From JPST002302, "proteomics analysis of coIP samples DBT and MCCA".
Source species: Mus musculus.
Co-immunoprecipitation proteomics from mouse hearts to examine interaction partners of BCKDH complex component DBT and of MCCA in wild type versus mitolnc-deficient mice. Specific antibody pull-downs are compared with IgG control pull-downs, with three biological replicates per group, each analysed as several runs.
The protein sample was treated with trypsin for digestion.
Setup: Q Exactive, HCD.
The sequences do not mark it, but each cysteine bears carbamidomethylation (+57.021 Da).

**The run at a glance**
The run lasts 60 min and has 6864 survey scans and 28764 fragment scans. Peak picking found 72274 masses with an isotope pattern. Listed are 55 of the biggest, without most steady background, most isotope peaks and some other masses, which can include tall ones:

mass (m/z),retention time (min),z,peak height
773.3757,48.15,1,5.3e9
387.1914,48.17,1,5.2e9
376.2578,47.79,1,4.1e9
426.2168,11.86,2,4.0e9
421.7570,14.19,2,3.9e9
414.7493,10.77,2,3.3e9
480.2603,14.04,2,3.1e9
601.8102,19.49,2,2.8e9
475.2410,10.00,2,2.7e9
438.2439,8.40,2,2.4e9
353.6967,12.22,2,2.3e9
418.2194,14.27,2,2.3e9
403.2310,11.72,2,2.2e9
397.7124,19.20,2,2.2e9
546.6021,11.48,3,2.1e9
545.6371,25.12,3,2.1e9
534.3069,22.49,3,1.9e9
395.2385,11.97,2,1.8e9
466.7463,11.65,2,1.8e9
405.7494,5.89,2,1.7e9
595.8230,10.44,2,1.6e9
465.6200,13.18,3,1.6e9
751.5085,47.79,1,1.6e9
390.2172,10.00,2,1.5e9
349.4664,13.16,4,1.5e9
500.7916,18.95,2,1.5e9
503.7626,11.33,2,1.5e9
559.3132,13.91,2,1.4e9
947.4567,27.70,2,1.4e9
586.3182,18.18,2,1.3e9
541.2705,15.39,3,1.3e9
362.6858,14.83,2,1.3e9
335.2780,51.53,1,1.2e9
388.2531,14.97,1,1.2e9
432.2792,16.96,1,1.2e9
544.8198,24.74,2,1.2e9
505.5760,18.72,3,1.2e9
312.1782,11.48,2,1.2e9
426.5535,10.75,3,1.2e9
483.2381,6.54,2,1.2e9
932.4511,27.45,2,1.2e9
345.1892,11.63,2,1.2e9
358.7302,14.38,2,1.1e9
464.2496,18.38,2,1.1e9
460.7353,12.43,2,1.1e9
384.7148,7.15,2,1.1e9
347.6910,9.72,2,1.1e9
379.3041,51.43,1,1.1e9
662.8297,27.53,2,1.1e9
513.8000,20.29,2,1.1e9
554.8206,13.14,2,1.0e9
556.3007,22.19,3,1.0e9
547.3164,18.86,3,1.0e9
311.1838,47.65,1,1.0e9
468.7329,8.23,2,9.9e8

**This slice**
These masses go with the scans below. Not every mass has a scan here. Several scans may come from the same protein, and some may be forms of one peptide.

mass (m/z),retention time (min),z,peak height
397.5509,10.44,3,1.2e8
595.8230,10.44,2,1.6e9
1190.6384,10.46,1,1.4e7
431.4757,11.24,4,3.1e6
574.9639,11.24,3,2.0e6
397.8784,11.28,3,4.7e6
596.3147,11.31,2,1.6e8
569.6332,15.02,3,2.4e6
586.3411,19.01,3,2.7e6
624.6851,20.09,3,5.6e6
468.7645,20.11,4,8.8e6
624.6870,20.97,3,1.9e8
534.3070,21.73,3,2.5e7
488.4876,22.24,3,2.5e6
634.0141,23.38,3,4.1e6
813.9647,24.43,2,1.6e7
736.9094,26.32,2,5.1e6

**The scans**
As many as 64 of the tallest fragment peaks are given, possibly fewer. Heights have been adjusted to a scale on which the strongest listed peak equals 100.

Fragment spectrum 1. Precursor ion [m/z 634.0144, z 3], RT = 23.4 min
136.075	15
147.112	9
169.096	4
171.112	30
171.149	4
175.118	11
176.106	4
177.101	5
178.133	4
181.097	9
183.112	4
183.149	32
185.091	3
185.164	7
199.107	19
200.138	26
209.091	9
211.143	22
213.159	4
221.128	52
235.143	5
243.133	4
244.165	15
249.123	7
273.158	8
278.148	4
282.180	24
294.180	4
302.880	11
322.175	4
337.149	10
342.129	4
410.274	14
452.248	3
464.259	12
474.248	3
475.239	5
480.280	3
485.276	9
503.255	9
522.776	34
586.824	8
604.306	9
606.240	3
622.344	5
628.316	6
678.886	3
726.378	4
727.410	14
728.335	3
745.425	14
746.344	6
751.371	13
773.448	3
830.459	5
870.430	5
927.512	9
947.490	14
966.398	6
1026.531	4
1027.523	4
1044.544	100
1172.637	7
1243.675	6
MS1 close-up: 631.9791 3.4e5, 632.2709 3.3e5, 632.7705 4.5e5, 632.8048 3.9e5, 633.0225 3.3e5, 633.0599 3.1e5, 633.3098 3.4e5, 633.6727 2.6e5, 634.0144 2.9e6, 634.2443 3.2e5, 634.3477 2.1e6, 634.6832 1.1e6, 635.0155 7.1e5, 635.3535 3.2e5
Top candidate: TFPTPIAKPPVFTGK(+27.99)DR
Posterior probability: 0.85
Alternative assignments: another sequence or form 0.15
From: Lipoamide acyltransferase component of branched-chain alpha-keto acid dehydrogenase complex, mitochondrial (Dbt, P53395)
Assignments:
1044.544,y9
221.128,a2
522.776,y9++
183.149,internal PI-CO
171.112,internal PT-CO
200.138,internal AK
282.180,internal PIA
211.143,internal PI
199.107,internal PT
727.410,y13++
410.274,internal PIAK
947.490,y8
751.371,y6
175.118,y1
604.306,y5
181.097,internal PT-H2O
503.255,y4
586.824,y10++
249.123,b2
1172.637,y10
1243.675,y11
622.344,y11++
1027.523,y9-NH3
1026.531,y9-H2O
294.180,internal PPV
474.248,y8++
480.280,internal PTPIA
678.886,y12++

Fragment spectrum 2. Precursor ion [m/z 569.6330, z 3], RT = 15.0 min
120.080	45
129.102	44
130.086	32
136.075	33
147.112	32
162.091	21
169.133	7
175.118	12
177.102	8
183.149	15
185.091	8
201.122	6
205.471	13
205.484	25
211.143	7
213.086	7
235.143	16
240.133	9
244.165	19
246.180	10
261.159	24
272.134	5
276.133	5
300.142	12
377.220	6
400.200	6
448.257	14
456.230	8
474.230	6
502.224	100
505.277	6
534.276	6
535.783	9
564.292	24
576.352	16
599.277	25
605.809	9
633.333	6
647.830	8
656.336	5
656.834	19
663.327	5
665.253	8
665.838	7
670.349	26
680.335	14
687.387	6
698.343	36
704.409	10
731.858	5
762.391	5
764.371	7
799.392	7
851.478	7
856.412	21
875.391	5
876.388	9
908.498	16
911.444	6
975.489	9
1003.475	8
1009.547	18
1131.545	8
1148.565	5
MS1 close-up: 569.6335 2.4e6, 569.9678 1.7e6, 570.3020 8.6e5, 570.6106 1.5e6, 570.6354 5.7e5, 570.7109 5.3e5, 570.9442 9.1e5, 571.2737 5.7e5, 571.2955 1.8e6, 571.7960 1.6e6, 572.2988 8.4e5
Top candidate: DRTEPVTGFQKAMVK
Posterior probability: 0.99
From: Lipoamide acyltransferase component of branched-chain alpha-keto acid dehydrogenase complex, mitochondrial (Dbt, P53395)
Assignments:
502.224,b4
120.080,imm F
129.102,y1-H2O
698.343,b6
147.112,y1
130.086,y1-NH3
670.349,a6
599.277,b5
856.412,b8
656.834,b12-H2O++
1009.547,y9
908.498,y8
576.352,y5
680.335,b6-H2O
448.257,y4
300.142,b5++
246.180,y2
704.409,y6
975.489,a9
1131.545,b10
1003.475,b9
799.392,b7
851.478,y7
665.838,b12++
474.230,a4
687.387,y6-NH3
201.122,internal VT
505.277,y9++
377.220,y3
400.200,b7++
272.134,b2
276.133,internal FQ

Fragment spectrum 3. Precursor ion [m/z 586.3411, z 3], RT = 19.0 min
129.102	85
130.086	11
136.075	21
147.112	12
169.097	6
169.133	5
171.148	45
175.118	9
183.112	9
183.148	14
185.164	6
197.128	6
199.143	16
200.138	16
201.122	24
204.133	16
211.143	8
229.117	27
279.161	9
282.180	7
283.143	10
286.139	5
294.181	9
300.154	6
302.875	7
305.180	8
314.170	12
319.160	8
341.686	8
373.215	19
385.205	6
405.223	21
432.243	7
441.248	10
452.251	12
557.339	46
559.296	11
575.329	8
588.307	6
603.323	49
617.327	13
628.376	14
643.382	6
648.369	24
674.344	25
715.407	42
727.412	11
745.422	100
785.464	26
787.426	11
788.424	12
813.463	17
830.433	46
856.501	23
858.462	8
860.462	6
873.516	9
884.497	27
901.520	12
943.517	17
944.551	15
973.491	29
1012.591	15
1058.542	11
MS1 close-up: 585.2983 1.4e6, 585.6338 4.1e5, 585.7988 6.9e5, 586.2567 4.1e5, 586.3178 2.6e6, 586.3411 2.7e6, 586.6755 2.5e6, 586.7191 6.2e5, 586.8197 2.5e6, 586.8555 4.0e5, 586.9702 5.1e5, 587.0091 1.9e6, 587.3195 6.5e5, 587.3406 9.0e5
Top candidate: RTFPTPIAKPPVFTGK
Posterior probability: 0.99
From: Lipoamide acyltransferase component of branched-chain alpha-keto acid dehydrogenase complex, mitochondrial (Dbt, P53395)
Assignments:
745.422,y7
129.102,y1-H2O
603.323,b5
884.497,b8
785.464,a7
648.369,y6
856.501,a8
405.223,b3
373.215,y7++
813.463,b7
204.133,y2
1012.591,b9
944.551,y9
628.376,y12++
452.251,y4
147.112,y1
130.086,y1-NH3
727.412,y7-H2O
441.248,internal PPVF
873.516,y8
294.181,internal PPV
575.329,a5
305.180,y3
341.686,b6-H2O++
282.180,internal PIA

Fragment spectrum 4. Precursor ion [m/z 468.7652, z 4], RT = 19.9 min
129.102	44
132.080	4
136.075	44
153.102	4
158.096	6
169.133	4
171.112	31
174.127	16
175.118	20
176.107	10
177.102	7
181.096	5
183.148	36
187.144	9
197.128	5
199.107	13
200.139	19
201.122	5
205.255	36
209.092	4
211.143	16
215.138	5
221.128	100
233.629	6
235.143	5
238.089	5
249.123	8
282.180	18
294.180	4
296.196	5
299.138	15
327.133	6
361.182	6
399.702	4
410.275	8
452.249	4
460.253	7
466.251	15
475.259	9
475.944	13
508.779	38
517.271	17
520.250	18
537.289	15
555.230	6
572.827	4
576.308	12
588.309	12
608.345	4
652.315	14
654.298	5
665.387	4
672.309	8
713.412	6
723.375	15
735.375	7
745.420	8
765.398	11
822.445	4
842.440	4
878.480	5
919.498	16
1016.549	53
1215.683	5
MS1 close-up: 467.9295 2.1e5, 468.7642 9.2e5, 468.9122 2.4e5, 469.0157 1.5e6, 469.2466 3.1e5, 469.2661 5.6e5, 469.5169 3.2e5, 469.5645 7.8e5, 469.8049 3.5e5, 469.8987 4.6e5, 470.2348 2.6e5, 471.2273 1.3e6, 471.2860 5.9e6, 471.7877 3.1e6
Relative to scan 1, this peptide measures about 27.99 Da lighter. Shared peaks include that scan's b2 and y1. Shifted by that mass, divided by the ion's charge: scan 1's y4 to 475.259, y5 to 576.308, y6 to 723.375, y8 to 919.498, y8++ to 460.253.
Top candidate: TFPTPIAKPPVFTGKDR
Posterior probability: 0.99
From: Lipoamide acyltransferase component of branched-chain alpha-keto acid dehydrogenase complex, mitochondrial (Dbt, P53395)
Assignments:
221.128,a2
1016.549,y9
508.779,y9++
175.118,y1
282.180,internal PIA
919.498,y8
723.375,y6
475.944,y13+++
576.308,y5
475.259,y4
410.275,internal PIAK
249.123,b2
460.253,y8++
713.412,y13++
1215.683,y11
608.345,y11++
294.180,internal PPV
572.827,y10++
822.445,y7
Likely interfering peptide: YYVTIIDAPGHR (3+, m/z 468.91): b2 327.133, y4 466.251, y5 537.289, y6 652.315, y7 765.398, y8 878.480

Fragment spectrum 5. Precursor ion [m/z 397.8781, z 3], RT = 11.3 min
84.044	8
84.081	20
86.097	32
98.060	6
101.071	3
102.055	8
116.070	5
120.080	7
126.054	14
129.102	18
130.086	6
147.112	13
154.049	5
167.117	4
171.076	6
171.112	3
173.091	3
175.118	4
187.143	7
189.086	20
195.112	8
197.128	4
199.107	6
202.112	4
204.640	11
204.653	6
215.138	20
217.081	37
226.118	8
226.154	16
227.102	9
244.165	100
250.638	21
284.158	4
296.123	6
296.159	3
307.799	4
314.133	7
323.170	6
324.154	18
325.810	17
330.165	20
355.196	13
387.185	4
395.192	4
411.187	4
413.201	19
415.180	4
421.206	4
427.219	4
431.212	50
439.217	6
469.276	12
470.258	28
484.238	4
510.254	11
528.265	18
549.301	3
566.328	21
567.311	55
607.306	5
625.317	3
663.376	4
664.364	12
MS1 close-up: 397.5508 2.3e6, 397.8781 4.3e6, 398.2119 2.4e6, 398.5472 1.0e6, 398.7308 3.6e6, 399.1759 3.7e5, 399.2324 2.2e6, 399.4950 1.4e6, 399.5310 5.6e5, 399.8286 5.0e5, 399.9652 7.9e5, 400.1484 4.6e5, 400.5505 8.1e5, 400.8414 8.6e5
Top candidate: SEITPPPPQ(+0.98)PK
Posterior probability: 0.95
From: Lipoamide acyltransferase component of branched-chain alpha-keto acid dehydrogenase complex, mitochondrial (Dbt, P53395)
Assignments:
244.165,y2
567.311,y5
431.212,b4
217.081,b2
86.097,imm L/I
470.258,y4
84.081,imm K-NH3
189.086,a2
330.165,b3
215.138,internal IT
413.201,b4-H2O
129.102,y1-H2O
528.265,b5
324.154,internal PPQ(+0.98)
226.154,y2-H2O
355.196,y3-H2O
147.112,y1
664.364,y6
510.254,b5-H2O
227.102,internal PQ(+0.98)
195.112,internal PP
102.055,imm E
84.044,imm E-H2O
187.143,internal IT-CO
199.107,internal TP
130.086,y1-NH3
607.306,b6-H2O
167.117,internal PP-CO
197.128,internal IT-H2O
284.158,y5++
421.206,internal PPPQ(+0.98)
296.159,internal TPP
171.112,internal TP-CO
625.317,b6

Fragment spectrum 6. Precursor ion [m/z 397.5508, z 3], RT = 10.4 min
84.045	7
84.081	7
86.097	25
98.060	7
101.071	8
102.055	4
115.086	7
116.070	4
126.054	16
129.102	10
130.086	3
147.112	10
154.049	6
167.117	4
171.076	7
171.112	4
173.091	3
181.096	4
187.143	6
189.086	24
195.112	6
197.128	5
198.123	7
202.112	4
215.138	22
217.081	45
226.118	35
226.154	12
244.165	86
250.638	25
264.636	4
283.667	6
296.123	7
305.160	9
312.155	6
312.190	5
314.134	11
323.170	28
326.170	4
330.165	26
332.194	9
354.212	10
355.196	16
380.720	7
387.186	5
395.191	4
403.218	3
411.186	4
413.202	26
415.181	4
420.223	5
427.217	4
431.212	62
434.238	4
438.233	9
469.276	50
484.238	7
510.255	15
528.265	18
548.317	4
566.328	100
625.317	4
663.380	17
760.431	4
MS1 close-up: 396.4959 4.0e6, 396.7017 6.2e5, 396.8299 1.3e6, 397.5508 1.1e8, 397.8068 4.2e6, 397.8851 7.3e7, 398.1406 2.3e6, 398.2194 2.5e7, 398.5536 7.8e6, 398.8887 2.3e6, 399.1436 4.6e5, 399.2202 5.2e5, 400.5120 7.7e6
Against scan 5, this peptide measures about 0.98 Da lighter. Shared peaks include that scan's b2, b3, b4, b5, b6, y1 and y2. Moved by the same mass, divided by the ion's charge: scan 5's y4 to 469.276, y5 to 566.328, y5++ to 283.667, y6 to 663.380.
Top candidate: SEITPPPPQPK
Posterior probability: 0.99
From: Lipoamide acyltransferase component of branched-chain alpha-keto acid dehydrogenase complex, mitochondrial (Dbt, P53395)
Assignments:
566.328,y5
244.165,y2
431.212,b4
469.276,y4
217.081,b2
226.118,internal PQ
323.170,internal PPQ
413.202,b4-H2O
330.165,b3
86.097,imm L/I
189.086,a2
215.138,internal IT
528.265,b5
663.380,y6
355.196,y3-NH3
510.255,b5-H2O
226.154,y2-H2O
129.102,y1-H2O
354.212,y3-H2O
147.112,y1
332.194,y6++
101.071,imm Q
84.081,imm K-NH3
380.720,y7++
198.123,internal PQ-CO
84.045,imm E-H2O
283.667,y5++
195.112,internal PP
187.143,internal IT-CO
312.155,b3-H2O
197.128,internal IT-H2O
312.190,internal ITP
420.223,internal PPPQ
625.317,b6
760.431,y7
167.117,internal PP-CO
102.055,imm E
403.218,a4
130.086,y1-NH3

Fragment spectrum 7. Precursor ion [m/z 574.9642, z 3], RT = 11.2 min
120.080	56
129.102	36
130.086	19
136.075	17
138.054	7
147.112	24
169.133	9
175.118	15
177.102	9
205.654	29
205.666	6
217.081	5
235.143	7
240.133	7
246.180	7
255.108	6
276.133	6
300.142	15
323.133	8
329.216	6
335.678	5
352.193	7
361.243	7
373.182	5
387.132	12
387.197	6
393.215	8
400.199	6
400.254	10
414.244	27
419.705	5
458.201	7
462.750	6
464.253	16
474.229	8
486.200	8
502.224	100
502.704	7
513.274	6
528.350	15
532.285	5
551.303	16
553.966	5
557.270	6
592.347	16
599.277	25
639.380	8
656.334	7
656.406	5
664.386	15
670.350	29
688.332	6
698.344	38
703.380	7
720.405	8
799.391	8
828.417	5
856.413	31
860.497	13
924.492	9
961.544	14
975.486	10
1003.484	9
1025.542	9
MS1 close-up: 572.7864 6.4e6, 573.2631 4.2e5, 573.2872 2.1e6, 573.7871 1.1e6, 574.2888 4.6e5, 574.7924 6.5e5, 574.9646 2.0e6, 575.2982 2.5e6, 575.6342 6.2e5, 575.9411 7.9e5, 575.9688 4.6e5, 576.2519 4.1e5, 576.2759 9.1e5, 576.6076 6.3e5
Compared with scan 2, the neutral mass is about 15.99 Da heavier. The peaks in common include that scan's b5++, b6, b7, b7++, b8, b9, y1 and y2. Moved by the same mass: that scan's y3 to 393.215, y4 to 464.253, y5 to 592.347, y6 to 720.405, y8 to 924.492.
Top candidate: DRTEPVTGFQKAM(+15.99)VK
Posterior probability: 0.99
From: Lipoamide acyltransferase component of branched-chain alpha-keto acid dehydrogenase complex, mitochondrial (Dbt, P53395)
Assignments:
502.224,b4
120.080,imm F
698.344,b6
129.102,y1-H2O
856.413,b8
670.350,a6
599.277,b5
147.112,y1
130.086,y1-NH3
592.347,y5
464.253,y4
300.142,b5++
528.350,y5-CH4SO
961.544,y9-CH4SO
860.497,y8-CH4SO
975.486,a9
400.254,y4-CH4SO
1025.542,y9
924.492,y8
1003.484,b9
720.405,y6
799.391,b7
393.215,y3
474.229,a4
352.193,y6-NH3++
703.380,y6-NH3
246.180,y2
557.270,b10-H2O++
276.133,internal FQ
513.274,y9++
329.216,y3-CH4SO
255.108,b2-NH3
387.197,internal RTE
400.199,b7++
462.750,y8++
656.406,y6-CH4SO
828.417,a8
373.182,b3
419.705,b8-H2O++

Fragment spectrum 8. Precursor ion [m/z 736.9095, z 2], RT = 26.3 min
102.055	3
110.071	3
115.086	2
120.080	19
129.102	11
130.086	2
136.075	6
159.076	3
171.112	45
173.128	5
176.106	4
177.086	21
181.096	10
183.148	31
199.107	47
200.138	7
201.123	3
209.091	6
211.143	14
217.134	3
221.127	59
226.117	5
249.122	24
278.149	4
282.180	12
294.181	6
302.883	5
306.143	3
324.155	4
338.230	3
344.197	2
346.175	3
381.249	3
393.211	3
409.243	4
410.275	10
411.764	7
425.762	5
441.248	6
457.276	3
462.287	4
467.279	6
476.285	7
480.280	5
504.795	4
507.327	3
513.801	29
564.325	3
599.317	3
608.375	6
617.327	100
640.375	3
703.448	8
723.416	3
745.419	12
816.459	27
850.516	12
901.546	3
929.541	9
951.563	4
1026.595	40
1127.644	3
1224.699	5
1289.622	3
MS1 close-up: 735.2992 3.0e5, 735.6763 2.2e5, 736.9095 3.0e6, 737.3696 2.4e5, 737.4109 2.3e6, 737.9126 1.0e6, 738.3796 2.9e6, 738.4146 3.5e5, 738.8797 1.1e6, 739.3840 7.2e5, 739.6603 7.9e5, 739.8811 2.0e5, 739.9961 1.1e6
Against scan 4, the neutral mass is about 399.23 Da lighter. Shared peaks include that scan's b2. Moved by the same mass, divided by the ion's charge: that scan's y5 to 177.086 (y2 here), y6 to 324.155 (y3 here), y9 to 617.327 (y6 here), y11 to 816.459 (y8 here), y13++ to 513.801 (y10++ here).
Top candidate: TFPTPIAKPPVFTG
Posterior probability: 0.99
From: Lipoamide acyltransferase component of branched-chain alpha-keto acid dehydrogenase complex, mitochondrial (Dbt, P53395)
Assignments:
617.327,y6
221.127,a2
199.107,internal PT
171.112,internal PT-CO
1026.595,y10
183.148,internal PI-CO
513.801,y10++
816.459,y8
249.122,b2
177.086,y2
120.080,imm F
211.143,internal PI
745.419,y7
282.180,internal PIA
181.096,internal PT-H2O
410.275,internal PIAK
929.541,y9
200.138,internal AK
294.181,internal PPV
608.375,internal PTPIAK
441.248,internal PPVF
480.280,internal PTPIA
1224.699,y12
409.243,internal PTPI
324.155,y3
504.795,y10-H2O++
507.327,internal PIAKP
159.076,y2-H2O
346.175,b3
599.317,y6-H2O
564.325,y11++
306.143,y3-H2O
1127.644,y11
344.197,internal PVF

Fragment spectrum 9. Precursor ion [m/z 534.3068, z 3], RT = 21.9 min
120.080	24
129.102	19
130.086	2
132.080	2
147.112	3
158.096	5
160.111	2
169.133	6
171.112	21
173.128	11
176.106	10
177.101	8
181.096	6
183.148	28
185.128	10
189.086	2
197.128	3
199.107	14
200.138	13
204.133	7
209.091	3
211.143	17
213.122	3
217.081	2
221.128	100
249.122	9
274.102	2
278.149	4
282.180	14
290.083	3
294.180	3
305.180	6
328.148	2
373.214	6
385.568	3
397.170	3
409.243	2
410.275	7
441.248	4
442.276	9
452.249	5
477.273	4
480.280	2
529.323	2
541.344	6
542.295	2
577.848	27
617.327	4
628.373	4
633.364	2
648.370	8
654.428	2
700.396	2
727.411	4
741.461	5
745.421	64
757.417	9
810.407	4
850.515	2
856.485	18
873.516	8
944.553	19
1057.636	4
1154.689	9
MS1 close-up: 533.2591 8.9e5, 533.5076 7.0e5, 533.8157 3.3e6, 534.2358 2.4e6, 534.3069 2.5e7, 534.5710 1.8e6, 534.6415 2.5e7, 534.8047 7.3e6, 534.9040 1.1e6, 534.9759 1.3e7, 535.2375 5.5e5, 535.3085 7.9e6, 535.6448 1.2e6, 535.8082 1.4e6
Compared with scan 8, the neutral mass is about 128.09 Da heavier. Recurring here: that scan's b2. Moved by the same mass: scan 8's y2 to 305.180 (y3 here), y3 to 452.249 (y4 here), y6 to 745.421 (y7 here), y7 to 873.516 (y8 here), y8 to 944.553 (y9 here).
Top candidate: TFPTPIAKPPVFTGK
Posterior probability: 0.99
From: Lipoamide acyltransferase component of branched-chain alpha-keto acid dehydrogenase complex, mitochondrial (Dbt, P53395)
Assignments:
221.128,a2
745.421,y7
183.148,internal PI-CO
577.848,y11++
120.080,imm F
171.112,internal PT-CO
944.553,y9
129.102,y1-H2O
856.485,b8
211.143,internal PI
199.107,internal PT
282.180,internal PIA
200.138,internal AK
185.128,internal IA
1154.689,y11
249.122,b2
873.516,y8
648.370,y6
410.275,internal PIAK
204.133,y2
305.180,y3
373.214,y7++
181.096,internal PT-H2O
169.133,internal PV-CO
452.249,y4
727.411,y7-H2O
628.373,y12++
477.273,b9++
441.248,internal PPVF
1057.636,y10
294.180,internal PPV
147.112,y1
197.128,internal PV
529.323,y10++
130.086,y1-NH3
542.295,internal PPVFT
409.243,internal PTPI
480.280,internal PTPIA

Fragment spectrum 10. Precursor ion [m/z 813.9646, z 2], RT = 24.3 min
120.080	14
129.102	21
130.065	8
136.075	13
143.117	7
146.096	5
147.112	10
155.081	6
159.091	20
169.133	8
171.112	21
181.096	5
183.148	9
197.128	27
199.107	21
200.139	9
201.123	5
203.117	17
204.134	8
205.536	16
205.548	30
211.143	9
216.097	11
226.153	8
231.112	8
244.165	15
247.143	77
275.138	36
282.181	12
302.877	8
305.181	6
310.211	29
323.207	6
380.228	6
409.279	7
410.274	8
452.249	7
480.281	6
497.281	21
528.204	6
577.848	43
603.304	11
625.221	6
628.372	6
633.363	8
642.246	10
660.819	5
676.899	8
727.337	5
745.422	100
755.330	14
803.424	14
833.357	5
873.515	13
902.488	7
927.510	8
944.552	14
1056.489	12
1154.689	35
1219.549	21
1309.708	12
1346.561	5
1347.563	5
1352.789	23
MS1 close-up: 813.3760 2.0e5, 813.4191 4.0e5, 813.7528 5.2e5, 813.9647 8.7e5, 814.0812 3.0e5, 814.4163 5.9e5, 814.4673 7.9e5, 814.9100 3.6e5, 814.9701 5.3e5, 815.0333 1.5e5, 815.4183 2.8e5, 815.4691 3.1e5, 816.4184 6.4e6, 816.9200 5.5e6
Against scan 9, this peptide measures about 26.02 Da heavier. Shared peaks include that scan's y3, y4, y7, y8, y9, y11, y11++ and y12++. Moved by the same mass: scan 9's b2 to 275.138.
Top candidate: (+26.02)-TFPTPIAKPPVFTGK
Posterior probability: 0.75
Alternative assignments: another sequence or form 0.25
From: Lipoamide acyltransferase component of branched-chain alpha-keto acid dehydrogenase complex, mitochondrial (Dbt, P53395), if the peptide is right
Assignments:
745.422,y7
247.143,a2
577.848,y11++
275.138,b2
1154.689,y11
197.128,internal PV
1352.789,y13
129.102,y1-H2O
171.112,internal PT-CO
199.107,internal PT
944.552,y9
120.080,imm F
873.515,y8
282.181,internal PIA
147.112,y1
183.148,internal PI-CO
211.143,internal PI
200.139,internal AK
410.274,internal PIAK
169.133,internal PV-CO
676.899,y13++
204.134,y2
226.153,internal KP
452.249,y4
480.281,internal PTPIA
628.372,y12++
323.207,internal KPP
305.181,y3
181.096,internal PT-H2O

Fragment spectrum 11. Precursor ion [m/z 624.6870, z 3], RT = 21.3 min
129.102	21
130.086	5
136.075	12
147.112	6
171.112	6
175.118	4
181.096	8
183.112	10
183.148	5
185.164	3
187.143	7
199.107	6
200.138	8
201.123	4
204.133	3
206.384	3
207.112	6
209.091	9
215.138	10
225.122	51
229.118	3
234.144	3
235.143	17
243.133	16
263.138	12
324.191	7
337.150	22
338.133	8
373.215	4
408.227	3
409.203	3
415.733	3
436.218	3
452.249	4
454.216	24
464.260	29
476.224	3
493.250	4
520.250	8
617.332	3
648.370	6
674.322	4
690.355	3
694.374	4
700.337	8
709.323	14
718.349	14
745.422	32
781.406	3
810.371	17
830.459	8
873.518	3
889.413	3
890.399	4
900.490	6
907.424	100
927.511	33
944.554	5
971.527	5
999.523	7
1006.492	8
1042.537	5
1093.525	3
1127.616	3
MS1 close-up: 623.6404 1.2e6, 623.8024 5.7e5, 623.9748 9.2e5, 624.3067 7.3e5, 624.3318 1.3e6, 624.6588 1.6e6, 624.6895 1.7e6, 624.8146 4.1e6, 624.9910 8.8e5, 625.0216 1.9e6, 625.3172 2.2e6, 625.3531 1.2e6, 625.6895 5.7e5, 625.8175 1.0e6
Against scan 3, this peptide measures about 115.04 Da heavier. The peaks in common include scan 3's y1, y2, y4, y6, y7, y7++, y8 and y9. Moved by the same mass: scan 3's b3 to 520.250 (b4 here), b5 to 718.349 (b6 here), b8 to 999.523 (b9 here), b9 to 1127.616 (b10 here).
Top candidate: DRTFPTPIAKPPVFTGK
Posterior probability: 0.90
From: Lipoamide acyltransferase component of branched-chain alpha-keto acid dehydrogenase complex, mitochondrial (Dbt, P53395)
Assignments:
745.422,y7
129.102,y1-H2O
718.349,b6
520.250,b4
700.337,b6-H2O
999.523,b9
648.370,y6
147.112,y1
944.554,y9
130.086,y1-NH3
971.527,a9
373.215,y7++
452.249,y4
204.133,y2
690.355,a6
1127.616,b10
873.518,y8

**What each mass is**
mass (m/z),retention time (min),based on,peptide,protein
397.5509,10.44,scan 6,SEITPPPPQPK,Dbt
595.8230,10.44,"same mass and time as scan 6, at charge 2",SEITPPPPQPK,Dbt
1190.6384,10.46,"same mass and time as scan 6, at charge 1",SEITPPPPQPK,Dbt
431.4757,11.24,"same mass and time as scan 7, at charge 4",DRTEPVTGFQKAM(+15.99)VK,Dbt
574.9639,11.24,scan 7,DRTEPVTGFQKAM(+15.99)VK,Dbt
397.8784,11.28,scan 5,SEITPPPPQ(+0.98)PK,Dbt
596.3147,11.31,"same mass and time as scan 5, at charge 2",SEITPPPPQ(+0.98)PK,Dbt
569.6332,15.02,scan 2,DRTEPVTGFQKAMVK,Dbt
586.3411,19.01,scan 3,RTFPTPIAKPPVFTGK,Dbt
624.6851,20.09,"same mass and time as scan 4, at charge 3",TFPTPIAKPPVFTGKDR,Dbt
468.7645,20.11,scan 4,TFPTPIAKPPVFTGKDR,Dbt
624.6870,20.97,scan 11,DRTFPTPIAKPPVFTGK,Dbt
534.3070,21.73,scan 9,TFPTPIAKPPVFTGK,Dbt
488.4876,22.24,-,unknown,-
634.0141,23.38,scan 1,TFPTPIAKPPVFTGK(+27.99)DR,Dbt
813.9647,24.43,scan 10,(+26.02)-TFPTPIAKPPVFTGK (uncertain),"Dbt, if the peptide is right"
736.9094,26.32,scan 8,TFPTPIAKPPVFTG,Dbt

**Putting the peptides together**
- Scans 1, 2, 3, 4, 5, 6, 7, 8, 9 and 11: 7 peptides of Lipoamide acyltransferase component of branched-chain alpha-keto acid dehydrogenase complex, mitochondrial (Dbt, P53395). These scans cover residues 223-265 of its 482 residues. Scan 10 may belong here too.